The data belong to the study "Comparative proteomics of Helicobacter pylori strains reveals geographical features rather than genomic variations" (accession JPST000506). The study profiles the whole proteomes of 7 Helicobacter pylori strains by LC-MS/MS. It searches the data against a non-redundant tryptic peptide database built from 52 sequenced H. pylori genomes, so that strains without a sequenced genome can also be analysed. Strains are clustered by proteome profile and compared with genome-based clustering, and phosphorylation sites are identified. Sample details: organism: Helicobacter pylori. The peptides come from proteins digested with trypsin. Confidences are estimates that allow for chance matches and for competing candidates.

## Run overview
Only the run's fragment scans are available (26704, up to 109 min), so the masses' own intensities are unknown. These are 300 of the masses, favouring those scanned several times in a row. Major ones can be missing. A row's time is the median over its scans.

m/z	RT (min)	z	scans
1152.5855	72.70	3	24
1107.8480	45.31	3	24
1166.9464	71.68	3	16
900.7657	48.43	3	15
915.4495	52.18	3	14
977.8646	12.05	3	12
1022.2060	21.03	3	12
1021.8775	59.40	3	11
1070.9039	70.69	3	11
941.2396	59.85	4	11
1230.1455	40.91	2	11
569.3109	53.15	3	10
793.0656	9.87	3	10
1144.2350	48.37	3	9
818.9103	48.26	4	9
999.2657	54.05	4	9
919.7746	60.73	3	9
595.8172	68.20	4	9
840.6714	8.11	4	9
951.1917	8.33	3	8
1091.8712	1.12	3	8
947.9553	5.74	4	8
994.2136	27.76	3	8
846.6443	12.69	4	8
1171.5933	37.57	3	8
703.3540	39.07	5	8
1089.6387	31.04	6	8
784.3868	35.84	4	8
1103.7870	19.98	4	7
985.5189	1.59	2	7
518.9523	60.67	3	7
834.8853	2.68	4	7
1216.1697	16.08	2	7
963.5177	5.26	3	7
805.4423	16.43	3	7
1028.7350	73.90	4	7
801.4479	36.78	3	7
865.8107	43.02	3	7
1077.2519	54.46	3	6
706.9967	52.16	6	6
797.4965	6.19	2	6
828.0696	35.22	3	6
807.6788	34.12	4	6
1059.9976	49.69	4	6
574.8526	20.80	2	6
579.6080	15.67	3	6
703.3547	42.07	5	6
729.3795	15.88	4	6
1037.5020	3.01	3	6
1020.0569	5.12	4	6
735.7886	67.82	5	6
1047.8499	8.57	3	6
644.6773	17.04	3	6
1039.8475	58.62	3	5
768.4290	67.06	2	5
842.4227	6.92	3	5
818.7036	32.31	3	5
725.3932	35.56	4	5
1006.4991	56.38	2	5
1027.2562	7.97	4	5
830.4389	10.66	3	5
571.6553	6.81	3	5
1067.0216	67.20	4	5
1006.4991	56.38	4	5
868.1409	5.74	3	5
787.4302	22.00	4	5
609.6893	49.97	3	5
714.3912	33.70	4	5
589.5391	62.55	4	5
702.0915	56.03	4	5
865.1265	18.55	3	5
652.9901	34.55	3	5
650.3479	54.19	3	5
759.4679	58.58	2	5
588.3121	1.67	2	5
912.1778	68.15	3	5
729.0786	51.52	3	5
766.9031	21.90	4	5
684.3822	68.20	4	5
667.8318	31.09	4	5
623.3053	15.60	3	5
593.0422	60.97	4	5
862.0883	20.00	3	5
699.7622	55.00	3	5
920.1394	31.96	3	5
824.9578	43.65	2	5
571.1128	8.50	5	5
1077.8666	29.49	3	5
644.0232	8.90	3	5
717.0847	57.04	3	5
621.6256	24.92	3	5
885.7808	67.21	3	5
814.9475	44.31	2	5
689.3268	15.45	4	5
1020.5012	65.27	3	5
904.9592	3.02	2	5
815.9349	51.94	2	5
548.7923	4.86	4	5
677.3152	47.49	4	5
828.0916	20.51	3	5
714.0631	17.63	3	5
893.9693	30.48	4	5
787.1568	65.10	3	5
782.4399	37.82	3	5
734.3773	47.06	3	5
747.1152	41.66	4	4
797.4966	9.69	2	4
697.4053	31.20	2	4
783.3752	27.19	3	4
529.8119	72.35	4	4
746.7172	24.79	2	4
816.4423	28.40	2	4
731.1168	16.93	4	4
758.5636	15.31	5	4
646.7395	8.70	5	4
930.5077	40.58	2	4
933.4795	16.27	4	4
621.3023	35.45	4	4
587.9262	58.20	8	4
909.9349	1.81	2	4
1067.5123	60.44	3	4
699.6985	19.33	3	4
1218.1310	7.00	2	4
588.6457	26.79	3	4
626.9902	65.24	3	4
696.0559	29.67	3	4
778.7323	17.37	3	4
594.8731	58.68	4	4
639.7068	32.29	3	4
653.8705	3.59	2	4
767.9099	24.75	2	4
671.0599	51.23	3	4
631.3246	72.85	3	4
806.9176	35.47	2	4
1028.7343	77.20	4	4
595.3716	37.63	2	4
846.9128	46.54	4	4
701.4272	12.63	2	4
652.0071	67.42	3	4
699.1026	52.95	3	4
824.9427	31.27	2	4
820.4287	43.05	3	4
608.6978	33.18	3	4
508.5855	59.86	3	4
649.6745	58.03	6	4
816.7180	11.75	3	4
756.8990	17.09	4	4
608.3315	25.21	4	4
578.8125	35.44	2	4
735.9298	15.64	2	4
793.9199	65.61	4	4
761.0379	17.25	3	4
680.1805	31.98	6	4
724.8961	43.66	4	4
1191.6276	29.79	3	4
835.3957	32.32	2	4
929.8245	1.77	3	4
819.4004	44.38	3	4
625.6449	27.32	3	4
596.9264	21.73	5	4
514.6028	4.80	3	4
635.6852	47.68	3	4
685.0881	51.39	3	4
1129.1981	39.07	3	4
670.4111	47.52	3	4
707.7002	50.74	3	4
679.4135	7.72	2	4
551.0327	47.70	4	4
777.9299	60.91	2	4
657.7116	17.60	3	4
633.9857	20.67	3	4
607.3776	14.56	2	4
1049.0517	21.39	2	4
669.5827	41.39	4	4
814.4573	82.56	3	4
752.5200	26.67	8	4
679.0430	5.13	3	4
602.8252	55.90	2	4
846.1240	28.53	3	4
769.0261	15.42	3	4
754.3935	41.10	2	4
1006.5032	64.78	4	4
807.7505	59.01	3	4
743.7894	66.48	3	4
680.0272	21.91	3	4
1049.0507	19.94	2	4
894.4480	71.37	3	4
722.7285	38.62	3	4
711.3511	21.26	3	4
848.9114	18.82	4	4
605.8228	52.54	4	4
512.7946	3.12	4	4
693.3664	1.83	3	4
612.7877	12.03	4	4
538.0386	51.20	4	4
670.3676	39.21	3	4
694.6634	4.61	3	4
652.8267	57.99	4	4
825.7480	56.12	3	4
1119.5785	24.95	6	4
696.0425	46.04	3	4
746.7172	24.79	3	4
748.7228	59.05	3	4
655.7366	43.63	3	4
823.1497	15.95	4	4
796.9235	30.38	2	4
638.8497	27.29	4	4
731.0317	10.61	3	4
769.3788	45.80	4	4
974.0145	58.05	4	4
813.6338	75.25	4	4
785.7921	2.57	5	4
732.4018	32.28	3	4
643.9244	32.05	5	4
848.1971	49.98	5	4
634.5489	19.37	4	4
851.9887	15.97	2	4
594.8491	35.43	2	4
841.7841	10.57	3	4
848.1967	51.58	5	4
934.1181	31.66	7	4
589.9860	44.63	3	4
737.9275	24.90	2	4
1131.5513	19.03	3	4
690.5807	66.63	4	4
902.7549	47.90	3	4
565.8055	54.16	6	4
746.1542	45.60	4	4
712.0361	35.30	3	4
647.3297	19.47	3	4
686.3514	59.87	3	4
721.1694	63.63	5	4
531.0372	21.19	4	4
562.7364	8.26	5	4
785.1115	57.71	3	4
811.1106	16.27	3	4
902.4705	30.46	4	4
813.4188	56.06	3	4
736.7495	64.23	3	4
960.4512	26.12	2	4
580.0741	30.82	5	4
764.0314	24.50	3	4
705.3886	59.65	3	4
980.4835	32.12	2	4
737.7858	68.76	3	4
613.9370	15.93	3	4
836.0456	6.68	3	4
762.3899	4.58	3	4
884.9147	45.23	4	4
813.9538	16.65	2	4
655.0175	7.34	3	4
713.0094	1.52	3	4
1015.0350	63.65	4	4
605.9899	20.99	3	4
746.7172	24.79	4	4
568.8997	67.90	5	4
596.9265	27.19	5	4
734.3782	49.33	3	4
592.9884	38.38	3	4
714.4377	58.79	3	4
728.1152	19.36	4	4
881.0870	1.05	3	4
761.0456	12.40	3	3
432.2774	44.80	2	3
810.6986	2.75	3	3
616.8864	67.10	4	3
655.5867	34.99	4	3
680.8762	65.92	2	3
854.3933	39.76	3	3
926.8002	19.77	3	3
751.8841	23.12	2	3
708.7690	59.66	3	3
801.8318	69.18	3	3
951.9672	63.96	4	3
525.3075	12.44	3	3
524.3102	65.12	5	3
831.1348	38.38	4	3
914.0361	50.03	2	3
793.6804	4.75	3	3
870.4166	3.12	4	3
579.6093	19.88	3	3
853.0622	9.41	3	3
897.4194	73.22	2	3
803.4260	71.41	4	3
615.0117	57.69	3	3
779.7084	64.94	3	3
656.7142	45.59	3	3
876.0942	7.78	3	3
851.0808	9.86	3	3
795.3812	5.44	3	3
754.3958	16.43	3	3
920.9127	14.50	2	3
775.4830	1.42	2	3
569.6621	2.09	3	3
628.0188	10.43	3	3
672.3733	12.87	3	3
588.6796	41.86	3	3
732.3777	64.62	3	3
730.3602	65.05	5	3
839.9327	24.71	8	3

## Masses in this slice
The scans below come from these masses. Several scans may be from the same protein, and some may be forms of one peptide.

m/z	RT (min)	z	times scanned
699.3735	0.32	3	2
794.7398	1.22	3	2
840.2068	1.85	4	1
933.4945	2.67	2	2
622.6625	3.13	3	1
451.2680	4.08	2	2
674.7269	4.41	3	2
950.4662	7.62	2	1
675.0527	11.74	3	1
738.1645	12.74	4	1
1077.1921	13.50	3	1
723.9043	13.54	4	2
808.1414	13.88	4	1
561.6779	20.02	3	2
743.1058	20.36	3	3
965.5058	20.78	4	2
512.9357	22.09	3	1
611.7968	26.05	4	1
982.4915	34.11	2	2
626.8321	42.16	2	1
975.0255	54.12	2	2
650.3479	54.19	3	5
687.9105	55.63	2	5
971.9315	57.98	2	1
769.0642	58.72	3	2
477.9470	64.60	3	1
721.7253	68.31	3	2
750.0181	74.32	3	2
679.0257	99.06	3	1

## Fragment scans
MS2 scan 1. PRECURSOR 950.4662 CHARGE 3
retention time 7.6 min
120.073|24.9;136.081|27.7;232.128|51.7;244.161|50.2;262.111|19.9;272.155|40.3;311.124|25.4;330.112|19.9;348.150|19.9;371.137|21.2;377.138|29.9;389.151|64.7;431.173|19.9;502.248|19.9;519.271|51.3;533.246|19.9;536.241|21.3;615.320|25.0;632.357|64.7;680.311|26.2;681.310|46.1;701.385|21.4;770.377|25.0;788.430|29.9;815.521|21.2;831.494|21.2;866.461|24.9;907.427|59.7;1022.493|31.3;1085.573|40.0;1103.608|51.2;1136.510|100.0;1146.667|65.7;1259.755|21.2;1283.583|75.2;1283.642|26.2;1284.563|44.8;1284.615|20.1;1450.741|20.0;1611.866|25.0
Identified fragments: y4 = 533.246, y5 = 680.311, y7 = 907.427, y8 = 1022.493, y9 = 1136.510, y10 = 1283.583, b4 = 519.271, b5 = 632.357, b10 = 1103.608, b19²⁺ = 1085.573, b3-NH3 = 389.151, b4-NH3 = 502.248, b5-NH3 = 615.320, b6-H2O = 701.385, b7-H2O = 788.430, b13-NH3 = 1450.741
ID: NPH[+57.0215]LLSSPTVYNSVFNDVQFWDGR (prob. 20%); or [+57.0215]-NPHLLSSPTVYNSVFNDVQFWDGR (prob. 15%)

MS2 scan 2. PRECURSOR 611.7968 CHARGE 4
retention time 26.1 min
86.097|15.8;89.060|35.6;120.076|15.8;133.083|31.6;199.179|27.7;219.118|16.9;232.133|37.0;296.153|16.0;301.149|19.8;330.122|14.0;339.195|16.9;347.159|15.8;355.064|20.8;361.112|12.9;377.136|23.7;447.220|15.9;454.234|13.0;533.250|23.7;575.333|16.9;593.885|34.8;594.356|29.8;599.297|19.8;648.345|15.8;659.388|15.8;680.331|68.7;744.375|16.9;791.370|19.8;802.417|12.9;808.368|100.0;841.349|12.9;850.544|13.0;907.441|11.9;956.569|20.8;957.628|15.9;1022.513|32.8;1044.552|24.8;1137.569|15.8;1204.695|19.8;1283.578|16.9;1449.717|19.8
Identified fragments: y2 = 232.133, y3 = 347.159, y4 = 533.250, y5 = 680.331, y6 = 808.368, y7 = 907.441, y7²⁺ = 454.234, y10 = 1283.578, y17²⁺ = 1022.513, y6-NH3 = 791.370, b10-H2O = 1044.552, a2 = 199.179, int NSV = 301.149, immonium L/I = 86.097
ID: LLSSPTVYNSVFNDVQFWDGR (prob. 90%)

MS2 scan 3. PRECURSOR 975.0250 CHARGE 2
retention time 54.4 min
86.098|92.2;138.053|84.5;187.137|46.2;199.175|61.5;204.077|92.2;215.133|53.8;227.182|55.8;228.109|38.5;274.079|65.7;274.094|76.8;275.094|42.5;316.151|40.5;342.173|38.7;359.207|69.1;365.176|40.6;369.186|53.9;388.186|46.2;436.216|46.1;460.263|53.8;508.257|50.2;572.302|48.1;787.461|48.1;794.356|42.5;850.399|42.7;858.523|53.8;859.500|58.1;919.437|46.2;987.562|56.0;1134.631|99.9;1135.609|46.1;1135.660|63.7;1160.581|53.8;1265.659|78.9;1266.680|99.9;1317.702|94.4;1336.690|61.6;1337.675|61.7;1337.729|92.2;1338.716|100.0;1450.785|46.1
Identified fragments: y3 = 359.207, y4 = 460.263, y7 = 787.461, y8 = 858.523, y9 = 987.562, y10 = 1134.631, y11 = 1265.659, y12 = 1336.690, b2 = 227.182, y3-NH3 = 342.173, a2 = 199.175, int DSI = 316.151, immonium L/I = 86.098, y11 13C = 1266.680, y12 13C = 1337.675
ID: LIADSIAMFEATLITPSR (prob. 99%)

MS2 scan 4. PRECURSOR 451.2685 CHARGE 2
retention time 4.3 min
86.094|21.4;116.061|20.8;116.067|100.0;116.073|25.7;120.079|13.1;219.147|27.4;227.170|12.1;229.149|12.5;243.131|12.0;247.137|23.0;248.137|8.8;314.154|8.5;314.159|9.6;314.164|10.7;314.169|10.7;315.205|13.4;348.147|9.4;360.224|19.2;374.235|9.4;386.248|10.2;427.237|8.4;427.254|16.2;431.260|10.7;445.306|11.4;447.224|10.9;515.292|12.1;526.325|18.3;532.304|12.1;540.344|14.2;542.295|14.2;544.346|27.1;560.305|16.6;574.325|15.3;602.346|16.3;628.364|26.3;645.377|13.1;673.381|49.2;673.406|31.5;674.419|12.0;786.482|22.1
Identified fragments: y1 = 116.073, y2 = 229.149, y5 = 542.295, b2 = 247.137, b3 = 360.224, b5 = 602.346, b6 = 673.381, b7 = 786.482, a2 = 219.147, int LEA = 314.169, int LLEA = 427.254, immonium L/I = 86.094, immonium F = 120.079, b2 13C = 248.137
ID: FVLLEALP (prob. 85%)

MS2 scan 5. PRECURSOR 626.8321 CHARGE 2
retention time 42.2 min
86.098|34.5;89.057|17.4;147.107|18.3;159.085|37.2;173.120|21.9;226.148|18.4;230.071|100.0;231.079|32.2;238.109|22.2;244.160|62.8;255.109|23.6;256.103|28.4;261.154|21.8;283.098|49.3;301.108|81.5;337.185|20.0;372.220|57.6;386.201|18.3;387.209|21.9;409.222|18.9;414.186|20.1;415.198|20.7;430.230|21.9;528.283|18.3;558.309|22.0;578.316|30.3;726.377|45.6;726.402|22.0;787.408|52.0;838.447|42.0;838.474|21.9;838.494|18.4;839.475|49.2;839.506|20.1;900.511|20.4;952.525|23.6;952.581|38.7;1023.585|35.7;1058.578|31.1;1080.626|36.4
Identified fragments: -
ID: unassigned

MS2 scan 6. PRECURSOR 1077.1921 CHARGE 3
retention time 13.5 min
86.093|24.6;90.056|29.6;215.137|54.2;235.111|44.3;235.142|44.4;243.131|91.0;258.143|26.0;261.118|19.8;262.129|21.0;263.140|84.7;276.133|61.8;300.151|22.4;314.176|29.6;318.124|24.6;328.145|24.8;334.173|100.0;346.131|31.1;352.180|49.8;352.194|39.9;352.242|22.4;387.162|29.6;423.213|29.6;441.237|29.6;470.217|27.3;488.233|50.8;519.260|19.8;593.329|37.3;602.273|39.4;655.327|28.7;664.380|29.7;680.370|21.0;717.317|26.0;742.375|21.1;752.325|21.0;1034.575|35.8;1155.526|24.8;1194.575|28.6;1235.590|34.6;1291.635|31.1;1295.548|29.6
Identified fragments: y4 = 488.233, y5 = 602.273, y11 = 1295.548, y21²⁺ = 1235.590, b2 = 243.131, b3 = 314.176, y2-H2O = 258.143, y4-H2O = 470.217, y22-NH3²⁺ = 1291.635, b7-H2O = 742.375, a1 = 86.093, a2 = 215.137, int AFG = 276.133, int GLE = 300.151, int YLG = 334.173, int HLT = 352.194
ID: LEAFGLEPYLGFLHPHLTSDFENNPDEK (prob. 60%)

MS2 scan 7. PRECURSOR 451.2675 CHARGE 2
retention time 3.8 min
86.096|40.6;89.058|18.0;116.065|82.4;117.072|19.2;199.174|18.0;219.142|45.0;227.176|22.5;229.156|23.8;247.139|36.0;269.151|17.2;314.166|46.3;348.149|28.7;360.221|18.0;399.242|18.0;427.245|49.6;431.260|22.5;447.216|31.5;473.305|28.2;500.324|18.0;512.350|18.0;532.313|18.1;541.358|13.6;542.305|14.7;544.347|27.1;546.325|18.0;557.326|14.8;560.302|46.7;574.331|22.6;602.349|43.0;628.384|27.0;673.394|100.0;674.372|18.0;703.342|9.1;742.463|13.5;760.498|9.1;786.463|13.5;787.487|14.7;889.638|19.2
The same precursor as scan 4. Recurring here: scan 4's b2, b3, b5, b6, b7, y2 and y5.
Identified fragments: y1 = 116.065, y2 = 229.156, y5 = 542.305, b2 = 247.139, b3 = 360.221, b4 = 473.305, b5 = 602.349, b6 = 673.394, b7 = 786.463, a2 = 219.142, int LEA = 314.166, int LLEA = 427.245, immonium L/I = 86.096
ID: FVLLEALP (prob. 90%)

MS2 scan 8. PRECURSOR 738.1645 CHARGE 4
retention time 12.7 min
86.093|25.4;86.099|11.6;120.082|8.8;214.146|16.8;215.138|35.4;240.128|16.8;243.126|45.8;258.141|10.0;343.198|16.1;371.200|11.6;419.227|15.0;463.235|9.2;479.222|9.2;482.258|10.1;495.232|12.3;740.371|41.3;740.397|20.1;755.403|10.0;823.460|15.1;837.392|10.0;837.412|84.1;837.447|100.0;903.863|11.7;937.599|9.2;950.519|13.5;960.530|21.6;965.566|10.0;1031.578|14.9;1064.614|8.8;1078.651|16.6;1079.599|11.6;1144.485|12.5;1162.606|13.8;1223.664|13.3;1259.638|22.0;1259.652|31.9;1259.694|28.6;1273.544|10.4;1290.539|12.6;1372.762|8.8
Identified fragments: y7 = 823.460, y8 = 960.530, y9 = 1031.578, y10 = 1162.606, y11 = 1259.652, y12 = 1372.762, b15-NH3²⁺ = 837.447, immonium L/I = 86.099, immonium F = 120.082
ID: ALEEVRPILIESNLLPMAHSSILFTR (prob. 60%)

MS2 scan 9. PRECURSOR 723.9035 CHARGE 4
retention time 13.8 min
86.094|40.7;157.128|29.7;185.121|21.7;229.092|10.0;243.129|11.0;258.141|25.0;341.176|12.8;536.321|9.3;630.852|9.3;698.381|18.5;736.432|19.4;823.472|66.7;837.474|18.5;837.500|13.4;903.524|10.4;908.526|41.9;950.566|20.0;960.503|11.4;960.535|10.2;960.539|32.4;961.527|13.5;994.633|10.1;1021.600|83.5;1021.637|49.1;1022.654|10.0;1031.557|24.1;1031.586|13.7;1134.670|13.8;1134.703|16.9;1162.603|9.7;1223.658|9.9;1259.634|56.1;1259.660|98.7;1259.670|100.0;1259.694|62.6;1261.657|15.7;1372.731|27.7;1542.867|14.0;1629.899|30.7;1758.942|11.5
Identified fragments: y4 = 536.321, y6 = 736.432, y7 = 823.472, y8 = 960.535, y9 = 1031.557, y10 = 1162.603, y11 = 1259.660, y12 = 1372.731, y14 = 1542.867, y15 = 1629.899, y16 = 1758.942, y24³⁺ = 903.524, b6 = 698.381, b8 = 908.526, b9 = 1021.600, b10 = 1134.703, b6-NH3²⁺ = 341.176, a2 = 157.128, int SGL = 258.141, immonium L/I = 86.094
ID: ALEEVRPILIESGLLPMAHSSILFTR (prob. 99%)

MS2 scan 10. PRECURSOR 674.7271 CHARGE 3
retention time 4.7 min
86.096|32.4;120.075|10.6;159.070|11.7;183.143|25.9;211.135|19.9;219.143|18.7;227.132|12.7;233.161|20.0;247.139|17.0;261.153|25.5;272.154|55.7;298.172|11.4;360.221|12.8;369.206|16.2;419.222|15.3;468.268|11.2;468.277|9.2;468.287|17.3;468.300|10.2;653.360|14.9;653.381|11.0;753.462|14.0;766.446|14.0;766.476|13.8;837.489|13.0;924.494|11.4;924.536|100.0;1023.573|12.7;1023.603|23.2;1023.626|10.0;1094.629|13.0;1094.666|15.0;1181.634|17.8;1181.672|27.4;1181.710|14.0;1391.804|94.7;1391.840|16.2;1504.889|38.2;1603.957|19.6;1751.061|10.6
Identified fragments: y4 = 468.287, y6 = 653.381, y7 = 766.446, y8 = 837.489, y9 = 924.536, y10 = 1023.603, y11 = 1094.629, y12 = 1181.672, y14 = 1391.804, y15 = 1504.889, y16 = 1603.957, y17 = 1751.061, b2 = 159.070, b3 = 272.154, b4 = 419.222, int PLS = 298.172, immonium L/I = 86.096
ID: SALFVLPLSAVSALNAHALK (prob. 99%)

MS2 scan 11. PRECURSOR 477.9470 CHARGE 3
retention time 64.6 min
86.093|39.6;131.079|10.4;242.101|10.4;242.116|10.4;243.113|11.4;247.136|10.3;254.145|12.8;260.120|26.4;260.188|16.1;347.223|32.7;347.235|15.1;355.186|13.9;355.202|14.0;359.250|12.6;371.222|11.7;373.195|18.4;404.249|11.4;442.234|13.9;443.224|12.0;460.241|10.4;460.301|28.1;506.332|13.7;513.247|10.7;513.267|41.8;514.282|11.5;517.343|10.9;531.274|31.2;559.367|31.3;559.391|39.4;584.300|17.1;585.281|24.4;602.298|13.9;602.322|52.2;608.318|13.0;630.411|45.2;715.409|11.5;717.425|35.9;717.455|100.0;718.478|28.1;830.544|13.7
Identified fragments: y2 = 260.188, y3 = 347.223, y4 = 460.301, y5 = 559.391, y6 = 630.411, y7 = 717.455, y8 = 830.544, b2 = 260.120, b3 = 373.195, b4 = 460.241, b5 = 531.274, b6 = 602.322, b7 = 715.409, b2-H2O = 242.116, b3-H2O = 355.202, b4-H2O = 442.234, b5-H2O = 513.267, b6-H2O = 584.300, a1 = 131.079, int ISAV = 371.222
ID: [+57.0215]-TTLSAAISAVLSLK (prob. 70%)

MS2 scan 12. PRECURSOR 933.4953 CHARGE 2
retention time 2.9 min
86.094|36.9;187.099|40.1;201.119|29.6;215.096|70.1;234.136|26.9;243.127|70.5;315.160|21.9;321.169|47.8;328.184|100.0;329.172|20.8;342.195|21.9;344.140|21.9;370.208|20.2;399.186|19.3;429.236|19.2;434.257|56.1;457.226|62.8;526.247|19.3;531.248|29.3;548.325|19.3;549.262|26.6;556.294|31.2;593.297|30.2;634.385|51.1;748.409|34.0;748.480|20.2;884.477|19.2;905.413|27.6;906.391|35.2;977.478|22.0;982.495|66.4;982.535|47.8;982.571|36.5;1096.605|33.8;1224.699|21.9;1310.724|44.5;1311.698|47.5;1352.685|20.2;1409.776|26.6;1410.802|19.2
Identified fragments: y2 = 234.136, y3 = 321.169, y4 = 434.257, y6 = 634.385, y7 = 748.409, y9 = 982.535, y10²⁺ = 548.325, y12 = 1310.724, y13 = 1409.776, b2 = 215.096, b3 = 328.184, b4 = 457.226, b5 = 556.294, b8 = 884.477, a2 = 187.099, a4 = 429.236, int LS = 201.119, int VSQ = 315.160, int VLE = 342.195, immonium L/I = 86.094, y13 13C = 1410.802
ID: DVLEVSQLSFNSILSSK (prob. 99%)

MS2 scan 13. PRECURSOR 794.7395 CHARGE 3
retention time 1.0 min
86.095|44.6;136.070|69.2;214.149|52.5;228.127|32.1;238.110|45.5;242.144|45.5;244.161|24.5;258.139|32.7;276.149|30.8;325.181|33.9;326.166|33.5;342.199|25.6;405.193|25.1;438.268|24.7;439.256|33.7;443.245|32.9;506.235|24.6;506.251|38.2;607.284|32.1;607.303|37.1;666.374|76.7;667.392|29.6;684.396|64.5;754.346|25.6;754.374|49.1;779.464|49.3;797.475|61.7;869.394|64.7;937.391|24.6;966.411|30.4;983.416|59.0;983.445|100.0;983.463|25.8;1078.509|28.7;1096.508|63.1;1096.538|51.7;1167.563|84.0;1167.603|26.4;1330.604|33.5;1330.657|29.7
Identified fragments: y2 = 276.149, y3 = 405.193, y4 = 506.251, y5 = 607.284, y6 = 754.374, y7 = 869.394, y8 = 983.445, y9 = 1096.508, y10 = 1167.563, y11 = 1330.604, b2 = 242.144, b6 = 684.396, b7 = 797.475, y2-H2O = 258.139, y8-NH3 = 966.411, y9-H2O = 1078.509, b3-H2O = 325.181, b3-NH3 = 326.166, b4-H2O = 438.268, b4-NH3 = 439.256, b6-H2O = 666.374, b6-NH3 = 667.392, b7-H2O = 779.464, a2 = 214.149, int IID = 342.199, int TIID = 443.245, immonium L/I = 86.095
ID: QITIIDLPGTYALNDFTTEEK (prob. 99%)

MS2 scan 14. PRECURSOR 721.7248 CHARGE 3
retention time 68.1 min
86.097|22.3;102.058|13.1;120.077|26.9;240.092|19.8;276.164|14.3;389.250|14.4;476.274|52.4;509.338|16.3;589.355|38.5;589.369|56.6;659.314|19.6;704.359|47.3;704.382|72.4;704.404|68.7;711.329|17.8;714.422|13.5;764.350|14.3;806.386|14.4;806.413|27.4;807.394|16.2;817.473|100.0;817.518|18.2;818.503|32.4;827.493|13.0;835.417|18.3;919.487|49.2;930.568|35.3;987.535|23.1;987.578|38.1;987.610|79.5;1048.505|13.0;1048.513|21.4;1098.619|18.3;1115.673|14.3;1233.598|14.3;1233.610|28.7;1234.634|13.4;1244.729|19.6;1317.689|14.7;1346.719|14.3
Identified fragments: y2 = 276.164, y3 = 389.250, y4 = 476.274, y5 = 589.369, y6 = 704.404, y7 = 817.473, y8 = 930.568, y9 = 987.578, y10 = 1115.673, y11 = 1244.729, b6 = 659.314, b7 = 806.413, b8 = 919.487, b9 = 1048.513, b11 = 1233.610, b12 = 1346.719, y10-NH3 = 1098.619, b15-H2O²⁺ = 835.417, immonium L/I = 86.097, immonium E = 102.058, b11 13C = 1234.634
ID: KNEVTSFIEQGLLDLSITR (prob. 99%)

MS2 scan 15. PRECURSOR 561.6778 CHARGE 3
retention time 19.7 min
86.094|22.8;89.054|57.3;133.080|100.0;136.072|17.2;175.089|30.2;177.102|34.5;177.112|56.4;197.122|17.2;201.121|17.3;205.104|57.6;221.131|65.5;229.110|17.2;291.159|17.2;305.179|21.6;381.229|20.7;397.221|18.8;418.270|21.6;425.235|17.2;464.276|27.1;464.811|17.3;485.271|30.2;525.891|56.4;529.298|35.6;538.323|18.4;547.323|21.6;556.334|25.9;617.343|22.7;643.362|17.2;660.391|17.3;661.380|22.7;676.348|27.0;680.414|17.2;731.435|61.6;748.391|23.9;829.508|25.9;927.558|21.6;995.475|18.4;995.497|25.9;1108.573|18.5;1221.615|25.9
Identified fragments: y3 = 305.179, y4 = 418.270, y5 = 547.323, y6 = 660.391, y7 = 731.435, y9 = 927.558, y9²⁺ = 464.276, b5 = 556.334, y4-NH3²⁺ = 201.121, y5-H2O = 529.298, y6-NH3 = 643.362, b2-H2O = 197.122, b4-H2O = 425.235, b5-H2O = 538.323, immonium L/I = 86.094
ID: ITVELISPVALELGTK (prob. 90%)

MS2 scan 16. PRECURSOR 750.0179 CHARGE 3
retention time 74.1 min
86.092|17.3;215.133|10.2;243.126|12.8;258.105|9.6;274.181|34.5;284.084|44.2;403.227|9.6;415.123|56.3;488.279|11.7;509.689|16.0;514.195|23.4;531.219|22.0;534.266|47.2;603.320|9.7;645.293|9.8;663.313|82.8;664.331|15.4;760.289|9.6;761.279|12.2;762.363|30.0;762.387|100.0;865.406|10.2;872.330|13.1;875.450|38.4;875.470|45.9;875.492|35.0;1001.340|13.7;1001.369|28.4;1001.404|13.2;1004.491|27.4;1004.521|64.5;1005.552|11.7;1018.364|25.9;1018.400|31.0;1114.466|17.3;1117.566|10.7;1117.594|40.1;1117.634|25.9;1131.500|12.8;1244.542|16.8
Identified fragments: y2 = 274.181, y3 = 403.227, y4 = 534.266, y5 = 663.313, y6 = 762.387, y7 = 875.470, y8 = 1004.521, y9 = 1117.594, b4 = 531.219, b6 = 761.279, b8 = 1018.364, b9 = 1131.500, b10 = 1244.542, y5-H2O = 645.293, b2-NH3 = 284.084, b3-NH3 = 415.123, b4-NH3 = 514.195, b7-NH3 = 872.330, b8-NH3 = 1001.340, b9-NH3 = 1114.466, int QE = 258.105
ID: QD[+57.0215]MVDDQELLELVEMEVR (prob. 40%); or QDM[+57.0215]VDDQELLELVEMEVR (prob. 20%)

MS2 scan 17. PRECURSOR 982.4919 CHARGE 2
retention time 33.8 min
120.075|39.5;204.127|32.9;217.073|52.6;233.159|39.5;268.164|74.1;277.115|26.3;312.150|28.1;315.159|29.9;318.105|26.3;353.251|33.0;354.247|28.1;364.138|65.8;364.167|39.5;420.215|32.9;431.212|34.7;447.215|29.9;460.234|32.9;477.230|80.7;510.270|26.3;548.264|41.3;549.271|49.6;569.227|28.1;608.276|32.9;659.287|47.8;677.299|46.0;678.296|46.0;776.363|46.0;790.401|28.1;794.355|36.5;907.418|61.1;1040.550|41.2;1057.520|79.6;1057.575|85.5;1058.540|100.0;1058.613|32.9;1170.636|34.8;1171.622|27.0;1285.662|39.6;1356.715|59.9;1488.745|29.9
Identified fragments: y2 = 204.127, y4 = 420.215, y6 = 548.264, y7 = 677.299, y8 = 790.401, y11 = 1057.575, y12 = 1170.636, y13 = 1285.662, y14 = 1356.715, b3 = 364.138, b4 = 477.230, b5 = 608.276, b7 = 794.355, b8 = 907.418, y3-H2O = 315.159, y7-H2O = 659.287, y11-NH3 = 1040.550, int IPG = 268.164, int EF = 277.115, y12 13C = 1171.622
ID: SEFLMADIPGIIEGASEGK (prob. 99%)

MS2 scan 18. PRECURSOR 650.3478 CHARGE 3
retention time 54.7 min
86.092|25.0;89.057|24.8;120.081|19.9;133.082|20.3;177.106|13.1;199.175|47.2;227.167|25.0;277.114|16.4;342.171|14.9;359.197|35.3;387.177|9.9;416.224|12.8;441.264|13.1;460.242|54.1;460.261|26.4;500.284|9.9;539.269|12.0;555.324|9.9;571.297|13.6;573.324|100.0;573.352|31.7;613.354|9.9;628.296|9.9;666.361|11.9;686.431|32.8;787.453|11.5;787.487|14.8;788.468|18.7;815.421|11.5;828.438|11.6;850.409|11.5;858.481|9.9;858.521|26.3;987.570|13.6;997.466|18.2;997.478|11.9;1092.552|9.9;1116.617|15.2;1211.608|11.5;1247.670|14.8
Same neutral mass as scan 3, in a different charge state and at about the same time. Recurring here: that scan's y4, y7, y8 and y9.
Identified fragments: y3 = 359.197, y4 = 460.261, y5 = 573.324, y6 = 686.431, y7 = 787.453, y8 = 858.521, y9 = 987.570, b2 = 227.167, b5 = 500.284, b6 = 613.354, b8 = 815.421, y3-NH3 = 342.171, y5-H2O = 555.324, y10-H2O = 1116.617, y11-H2O = 1247.670, b7-H2O = 666.361, a2 = 199.175, int FE = 277.114, immonium F = 120.081
ID: LIADSIAMFEATLITPSR (prob. 99%)

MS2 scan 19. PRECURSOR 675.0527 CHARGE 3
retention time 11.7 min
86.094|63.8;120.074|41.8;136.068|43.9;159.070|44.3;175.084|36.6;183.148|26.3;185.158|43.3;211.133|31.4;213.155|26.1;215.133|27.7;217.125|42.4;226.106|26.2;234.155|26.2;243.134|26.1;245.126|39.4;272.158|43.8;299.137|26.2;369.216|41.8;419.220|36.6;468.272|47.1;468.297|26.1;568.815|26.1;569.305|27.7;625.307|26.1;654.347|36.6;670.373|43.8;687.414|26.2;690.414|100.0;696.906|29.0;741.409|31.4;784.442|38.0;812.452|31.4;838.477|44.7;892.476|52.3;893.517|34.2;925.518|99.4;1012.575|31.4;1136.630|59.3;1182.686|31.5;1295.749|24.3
Compared with scan 10, this peptide measures about 0.98 Da heavier. The peaks in common include that scan's b2, b3, b4 and y4. Shifted by that mass: that scan's y6 to 654.347, y8 to 838.477, y9 to 925.518.
Identified fragments: y4 = 468.297, y6 = 654.347, y8 = 838.477, y9 = 925.518, y12 = 1182.686, y13 = 1295.749, y14²⁺ = 696.906, b2 = 159.070, b3 = 272.158, b4 = 419.220, int PLSA = 369.216, immonium L/I = 86.094
ID: SALFVLPLSAVSALN[+0.9840]AHALK (prob. 95%)

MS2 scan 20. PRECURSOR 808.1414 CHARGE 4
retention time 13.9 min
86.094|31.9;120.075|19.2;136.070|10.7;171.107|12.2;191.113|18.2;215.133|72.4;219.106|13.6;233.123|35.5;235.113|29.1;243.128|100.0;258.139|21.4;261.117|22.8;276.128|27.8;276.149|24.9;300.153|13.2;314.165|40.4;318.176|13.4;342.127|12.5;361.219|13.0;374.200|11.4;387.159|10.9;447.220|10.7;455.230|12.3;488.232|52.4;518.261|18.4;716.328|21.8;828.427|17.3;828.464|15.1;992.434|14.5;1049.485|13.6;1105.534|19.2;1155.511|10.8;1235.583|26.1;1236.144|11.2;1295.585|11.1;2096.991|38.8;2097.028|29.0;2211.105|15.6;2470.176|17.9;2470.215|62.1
Identified fragments: y2 = 276.149, y4 = 488.232, y6 = 716.328, y8 = 992.434, y11 = 1295.585, y18 = 2096.991, y19²⁺ = 1105.534, y21 = 2470.176, y21²⁺ = 1235.583, b2 = 243.128, b3 = 314.165, b5 = 518.261, y2-H2O = 258.139, a2 = 215.133, int GLE = 300.153, int PDE = 342.127, int FGLE = 447.220, immonium L/I = 86.094
ID: LEAFGLEPYLGFLHPHLTSDFENNPDEK (prob. 90%)

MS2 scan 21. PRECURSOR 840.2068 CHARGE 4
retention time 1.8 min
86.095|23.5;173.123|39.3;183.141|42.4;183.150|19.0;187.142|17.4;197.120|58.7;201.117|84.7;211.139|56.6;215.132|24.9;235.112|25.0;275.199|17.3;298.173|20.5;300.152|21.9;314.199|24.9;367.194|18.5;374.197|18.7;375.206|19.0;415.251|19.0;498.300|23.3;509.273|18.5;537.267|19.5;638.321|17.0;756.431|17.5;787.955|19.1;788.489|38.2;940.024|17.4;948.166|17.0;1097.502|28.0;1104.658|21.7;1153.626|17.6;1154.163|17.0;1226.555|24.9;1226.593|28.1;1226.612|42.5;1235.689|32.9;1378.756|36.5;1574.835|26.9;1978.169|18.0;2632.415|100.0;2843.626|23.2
Identified fragments: y2 = 275.199, y7 = 788.489, y17²⁺ = 940.024, y18 = 1978.169, y21²⁺ = 1153.626, y23 = 2632.415, y25³⁺ = 948.166, b2 = 201.117, b3 = 314.199, b4 = 415.251, y22-NH3²⁺ = 1226.612, b5-H2O = 498.300, a2 = 173.123, int PI-CO = 183.150, int PI = 211.139, int TTP = 300.152, int PIYY = 537.267, immonium L/I = 86.095
ID: SLITTPIYYVNDVPHIGHAYTTLIADTLKK (prob. 90%)

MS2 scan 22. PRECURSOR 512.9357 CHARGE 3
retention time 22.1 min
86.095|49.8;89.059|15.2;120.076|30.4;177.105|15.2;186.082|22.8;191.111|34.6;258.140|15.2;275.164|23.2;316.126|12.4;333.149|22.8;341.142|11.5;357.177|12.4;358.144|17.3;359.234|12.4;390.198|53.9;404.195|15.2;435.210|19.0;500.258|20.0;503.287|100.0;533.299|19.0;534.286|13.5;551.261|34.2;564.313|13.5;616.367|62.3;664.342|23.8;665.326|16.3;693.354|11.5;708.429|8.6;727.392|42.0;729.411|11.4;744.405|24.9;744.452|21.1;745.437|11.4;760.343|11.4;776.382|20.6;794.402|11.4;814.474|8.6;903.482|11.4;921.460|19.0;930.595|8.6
Identified fragments: y2 = 275.164, y3 = 390.198, y4 = 503.287, y5 = 616.367, y6 = 744.405, b3 = 333.149, b4 = 404.195, b5 = 551.261, b6 = 664.342, b8 = 921.460, y2-NH3 = 258.140, y6-NH3 = 727.392, b3-NH3 = 316.126, b7-NH3 = 776.382, a2 = 191.111, int LDQ = 357.177, immonium L/I = 86.095
ID: AFNAFLEQLLDQK (prob. 99%)

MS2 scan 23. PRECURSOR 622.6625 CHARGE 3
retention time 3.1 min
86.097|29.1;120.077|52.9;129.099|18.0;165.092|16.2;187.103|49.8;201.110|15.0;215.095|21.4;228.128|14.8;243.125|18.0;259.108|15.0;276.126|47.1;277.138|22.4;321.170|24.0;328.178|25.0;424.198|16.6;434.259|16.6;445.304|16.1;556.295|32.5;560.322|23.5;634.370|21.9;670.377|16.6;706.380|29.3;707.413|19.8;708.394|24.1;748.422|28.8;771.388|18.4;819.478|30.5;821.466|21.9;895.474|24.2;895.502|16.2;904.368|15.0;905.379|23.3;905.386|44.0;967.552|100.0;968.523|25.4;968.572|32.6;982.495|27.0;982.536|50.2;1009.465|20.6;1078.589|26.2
The same neutral mass as scan 12, in a different charge state and at about the same time. Recurring here: scan 12's b2, b3, b5, y3, y4, y6, y7 and y9.
Identified fragments: y3 = 321.170, y4 = 434.259, y6 = 634.370, y7 = 748.422, y8 = 895.502, y9 = 982.536, b2 = 215.095, b3 = 328.178, b5 = 556.295, b7 = 771.388, y1-H2O = 129.099, y10-NH3 = 1078.589, a2 = 187.103, immonium L/I = 86.097
ID: DVLEVSQLSFNSILSSK (prob. 99%)

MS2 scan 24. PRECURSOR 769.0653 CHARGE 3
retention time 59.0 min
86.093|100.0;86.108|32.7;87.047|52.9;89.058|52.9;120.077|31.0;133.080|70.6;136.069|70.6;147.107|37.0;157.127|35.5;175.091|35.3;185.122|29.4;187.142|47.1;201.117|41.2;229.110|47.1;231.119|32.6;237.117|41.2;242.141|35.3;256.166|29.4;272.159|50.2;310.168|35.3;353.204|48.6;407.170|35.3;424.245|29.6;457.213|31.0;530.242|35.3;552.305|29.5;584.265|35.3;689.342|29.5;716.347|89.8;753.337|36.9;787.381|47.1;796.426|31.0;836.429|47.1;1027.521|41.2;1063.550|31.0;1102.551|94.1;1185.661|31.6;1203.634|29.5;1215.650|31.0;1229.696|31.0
Identified fragments: y1 = 147.107, y2 = 310.168, y3²⁺ = 237.117, y4 = 530.242, y5 = 716.347, y6 = 787.381, y9 = 1102.551, y10 = 1215.650, b2 = 185.122, b3 = 256.166, b12 = 1203.634, b9-H2O = 796.426, b12-H2O = 1185.661, a2 = 157.127, int SLA = 272.159, immonium L/I = 86.093
ID: ALALDSGSVLYLDSLAWGYYK (prob. 99%)

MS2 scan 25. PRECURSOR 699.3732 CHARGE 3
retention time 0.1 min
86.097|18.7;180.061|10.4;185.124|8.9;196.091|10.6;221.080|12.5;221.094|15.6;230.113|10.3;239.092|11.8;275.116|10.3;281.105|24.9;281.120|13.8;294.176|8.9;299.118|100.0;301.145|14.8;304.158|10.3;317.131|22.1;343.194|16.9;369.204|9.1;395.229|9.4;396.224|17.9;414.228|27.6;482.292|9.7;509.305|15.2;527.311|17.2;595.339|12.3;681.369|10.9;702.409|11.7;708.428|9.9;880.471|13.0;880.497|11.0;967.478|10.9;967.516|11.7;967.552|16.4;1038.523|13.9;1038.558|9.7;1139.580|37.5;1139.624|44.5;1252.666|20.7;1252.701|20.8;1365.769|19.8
Identified fragments: y2 = 294.176, y5 = 595.339, y6 = 708.428, y8 = 967.516, y9 = 1038.558, immonium L/I = 86.097
ID: LRNQSPKAYAD[+57.0215]SISTIFK (prob. 35%)

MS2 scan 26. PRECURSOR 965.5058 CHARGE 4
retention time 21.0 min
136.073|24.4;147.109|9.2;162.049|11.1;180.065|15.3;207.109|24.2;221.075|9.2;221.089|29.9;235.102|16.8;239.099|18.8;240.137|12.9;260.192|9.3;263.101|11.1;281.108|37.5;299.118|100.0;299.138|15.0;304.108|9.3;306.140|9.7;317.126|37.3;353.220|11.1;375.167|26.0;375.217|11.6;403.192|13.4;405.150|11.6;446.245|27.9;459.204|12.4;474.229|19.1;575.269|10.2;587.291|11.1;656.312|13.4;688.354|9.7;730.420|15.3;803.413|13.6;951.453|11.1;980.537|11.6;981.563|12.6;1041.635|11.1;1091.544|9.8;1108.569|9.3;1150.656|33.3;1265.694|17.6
Identified fragments: -
ID: unassigned

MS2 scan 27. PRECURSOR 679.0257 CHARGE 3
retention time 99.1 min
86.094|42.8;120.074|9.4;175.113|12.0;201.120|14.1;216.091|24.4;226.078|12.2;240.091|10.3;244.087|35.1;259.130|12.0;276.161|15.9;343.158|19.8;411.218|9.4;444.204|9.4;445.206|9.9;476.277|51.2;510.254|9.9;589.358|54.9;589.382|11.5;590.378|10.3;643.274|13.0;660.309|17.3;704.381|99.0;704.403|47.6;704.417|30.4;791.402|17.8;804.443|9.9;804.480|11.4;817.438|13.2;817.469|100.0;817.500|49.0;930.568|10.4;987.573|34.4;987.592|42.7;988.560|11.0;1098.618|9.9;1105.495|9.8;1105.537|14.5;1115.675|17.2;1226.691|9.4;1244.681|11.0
Compared with scan 14, this peptide measures about 128.10 Da lighter. Shared peaks include scan 14's y2, y4, y5, y6, y7, y8, y9 and y10. Moved by the same mass: that scan's b8 to 791.402 (b7 here), b11 to 1105.495 (b10 here).
Identified fragments: y1 = 175.113, y2 = 276.161, y4 = 476.277, y5 = 589.358, y6 = 704.403, y7 = 817.469, y8 = 930.568, y9 = 987.592, y10 = 1115.675, y11 = 1244.681, b2 = 244.087, b3 = 343.158, b4 = 444.204, b7 = 791.402, b10 = 1105.495, y2-NH3 = 259.130, y10-NH3 = 1098.618, y11-H2O = 1226.691, b2-H2O = 226.078, b6-H2O = 660.309, a2 = 216.091, int VT = 201.120, immonium L/I = 86.094
ID: NEVTSFIEQGLLDLSITR (prob. 99%)

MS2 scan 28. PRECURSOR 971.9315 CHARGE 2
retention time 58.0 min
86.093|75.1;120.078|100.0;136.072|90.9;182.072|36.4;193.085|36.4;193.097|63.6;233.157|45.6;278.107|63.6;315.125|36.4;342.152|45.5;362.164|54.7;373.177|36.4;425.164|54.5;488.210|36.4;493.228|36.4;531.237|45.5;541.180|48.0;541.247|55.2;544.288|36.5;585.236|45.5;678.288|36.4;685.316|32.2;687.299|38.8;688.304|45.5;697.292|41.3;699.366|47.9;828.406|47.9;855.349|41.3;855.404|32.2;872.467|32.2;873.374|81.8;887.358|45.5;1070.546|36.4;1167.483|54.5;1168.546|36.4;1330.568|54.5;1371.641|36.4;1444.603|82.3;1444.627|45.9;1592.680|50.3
Identified fragments: y8 = 1070.546, b3 = 373.177, b4 = 488.210, b6 = 687.299, b8 = 873.374, b10 = 1167.483, b11 = 1330.568, b12 = 1444.603, b5-H2O = 541.247, b8-H2O = 855.349
ID: DKEDAQDAFFYNFLGY (prob. 90%)

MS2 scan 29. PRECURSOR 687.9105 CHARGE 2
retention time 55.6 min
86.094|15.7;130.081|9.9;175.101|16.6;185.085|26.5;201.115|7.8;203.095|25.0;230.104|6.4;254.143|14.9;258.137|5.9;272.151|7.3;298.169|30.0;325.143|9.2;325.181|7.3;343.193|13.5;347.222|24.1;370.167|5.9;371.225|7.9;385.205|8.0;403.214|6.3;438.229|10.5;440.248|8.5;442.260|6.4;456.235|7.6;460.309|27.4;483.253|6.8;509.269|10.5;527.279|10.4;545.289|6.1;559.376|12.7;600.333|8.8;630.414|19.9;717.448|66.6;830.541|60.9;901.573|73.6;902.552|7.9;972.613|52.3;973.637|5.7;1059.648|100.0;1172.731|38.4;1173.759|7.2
Identified fragments: y3 = 347.222, y4 = 460.309, y5 = 559.376, y6 = 630.414, y7 = 717.448, y8 = 830.541, y9 = 901.573, y10 = 972.613, y11 = 1059.648, y12 = 1172.731, b2 = 203.095, b4 = 403.214, b6 = 545.289, y1-NH3 = 130.081, b2-H2O = 185.085, b3-H2O = 298.169, b4-H2O = 385.205, b5-H2O = 456.235, b6-H2O = 527.279, a2 = 175.101, int LSAA = 343.193, int ISAV = 371.225, immonium L/I = 86.094
ID: TTLSAAISAVLSLK (prob. 99%)

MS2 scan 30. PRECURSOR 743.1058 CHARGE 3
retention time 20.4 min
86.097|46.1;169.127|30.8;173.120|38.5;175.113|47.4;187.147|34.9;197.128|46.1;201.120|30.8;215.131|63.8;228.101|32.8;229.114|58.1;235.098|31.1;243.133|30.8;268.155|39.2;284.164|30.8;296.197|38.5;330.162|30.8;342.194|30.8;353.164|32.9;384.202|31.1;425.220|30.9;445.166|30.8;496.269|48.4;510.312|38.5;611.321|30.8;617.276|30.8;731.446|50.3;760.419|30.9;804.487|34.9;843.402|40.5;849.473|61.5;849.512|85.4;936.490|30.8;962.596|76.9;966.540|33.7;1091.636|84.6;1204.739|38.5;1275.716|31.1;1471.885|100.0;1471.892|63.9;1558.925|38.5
Identified fragments: y7 = 849.512, y8 = 962.596, y9 = 1091.636, y10 = 1204.739, y11 = 1275.716, y13 = 1471.885, y14 = 1558.925, b2-H2O = 197.128, b3-H2O = 296.197, a2 = 187.147, int EL = 243.133, int SPV = 284.164, immonium L/I = 86.097
ID: ITVELISPVALELGTK[+57.0215]FAIR (prob. 35%)

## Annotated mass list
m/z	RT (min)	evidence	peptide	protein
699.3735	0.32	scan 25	LRNQSPKAYAD[+57.0215]SISTIFK (only a guess)	metG, if the peptide is right
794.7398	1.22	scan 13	QITIIDLPGTYALNDFTTEEK	feoB
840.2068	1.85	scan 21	SLITTPIYYVNDVPHIGHAYTTLIADTLKK	a variant or close relative of metG
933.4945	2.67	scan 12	DVLEVSQLSFNSILSSK	Lipase (A0A4Y4X1Q0)
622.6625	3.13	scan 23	DVLEVSQLSFNSILSSK	Lipase (A0A4Y4X1Q0)
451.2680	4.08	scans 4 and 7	FVLLEALP	obg
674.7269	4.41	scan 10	SALFVLPLSAVSALNAHALK	a variant or close relative of obg
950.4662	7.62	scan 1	NPH[+57.0215]LLSSPTVYNSVFNDVQFWDGR (only a guess)	Cytochrome-c peroxidase (A0AAE7P742), if the peptide is right
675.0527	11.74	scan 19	SALFVLPLSAVSALN[+0.9840]AHALK	a variant or close relative of obg
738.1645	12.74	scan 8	ALEEVRPILIESNLLPMAHSSILFTR (uncertain)	a variant or close relative of pnp, if the peptide is right
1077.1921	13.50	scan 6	LEAFGLEPYLGFLHPHLTSDFENNPDEK (uncertain)	a variant or close relative of obg, if the peptide is right
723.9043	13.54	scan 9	ALEEVRPILIESGLLPMAHSSILFTR	a variant or close relative of pnp
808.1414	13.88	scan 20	LEAFGLEPYLGFLHPHLTSDFENNPDEK	a variant or close relative of obg
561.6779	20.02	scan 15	ITVELISPVALELGTK	tuf
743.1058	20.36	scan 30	ITVELISPVALELGTK[+57.0215]FAIR (only a guess)	tuf, if the peptide is right
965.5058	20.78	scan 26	unknown	-
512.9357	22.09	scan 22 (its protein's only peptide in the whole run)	AFNAFLEQLLDQK	alr (rests on one peptide)
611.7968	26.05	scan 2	LLSSPTVYNSVFNDVQFWDGR	Cytochrome-c peroxidase (A0AAE7P742)
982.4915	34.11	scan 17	SEFLMADIPGIIEGASEGK	a variant or close relative of obg
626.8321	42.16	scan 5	unknown	-
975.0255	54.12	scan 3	LIADSIAMFEATLITPSR	Cytochrome-c peroxidase (A0AAE7P742)
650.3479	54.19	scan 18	LIADSIAMFEATLITPSR	Cytochrome-c peroxidase (A0AAE7P742)
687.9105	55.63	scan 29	TTLSAAISAVLSLK	tuf
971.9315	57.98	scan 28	DKEDAQDAFFYNFLGY	ATP-dependent nuclease subunit B (A0AAW8XAS4)
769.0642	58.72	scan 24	ALALDSGSVLYLDSLAWGYYK	ATP-dependent nuclease subunit B (A0AAW8XAS4)
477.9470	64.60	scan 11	[+57.0215]-TTLSAAISAVLSLK (uncertain)	tuf, if the peptide is right
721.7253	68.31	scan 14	KNEVTSFIEQGLLDLSITR	metG
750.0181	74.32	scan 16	QD[+57.0215]MVDDQELLELVEMEVR (only a guess)	tuf, if the peptide is right
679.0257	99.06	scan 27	NEVTSFIEQGLLDLSITR	metG

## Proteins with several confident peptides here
- Scans 2, 3 and 18: 2 peptides of Cytochrome-c peroxidase (HG562_07255, A0AAE7P742). These scans cover residues 116-136 and 189-206 of its 350 residues. Scan 1 may belong here too.
- Scans 4, 7, 10, 17, 19 and 20: 4 peptides of GTPase Obg (obg, O25074) or of its close relatives. Scan 6 may belong here too.
- Scans 14, 21 and 27: 3 peptides of Methionine--tRNA ligase (metG, P56127) or of its close relatives. Scan 25 may belong here too.
- Scans 15 and 29: 2 peptides of Elongation factor Tu (tuf, P56003). These scans cover residues 26-39 and 364-379 of its 399 residues. Scans 11, 16 and 30 may belong here too.
- Scans 24 and 28: 2 peptides of ATP-dependent nuclease subunit B (RGC53_00250, A0AAW8XAS4). These scans cover residues 339-354 and 373-393 of its 430 residues.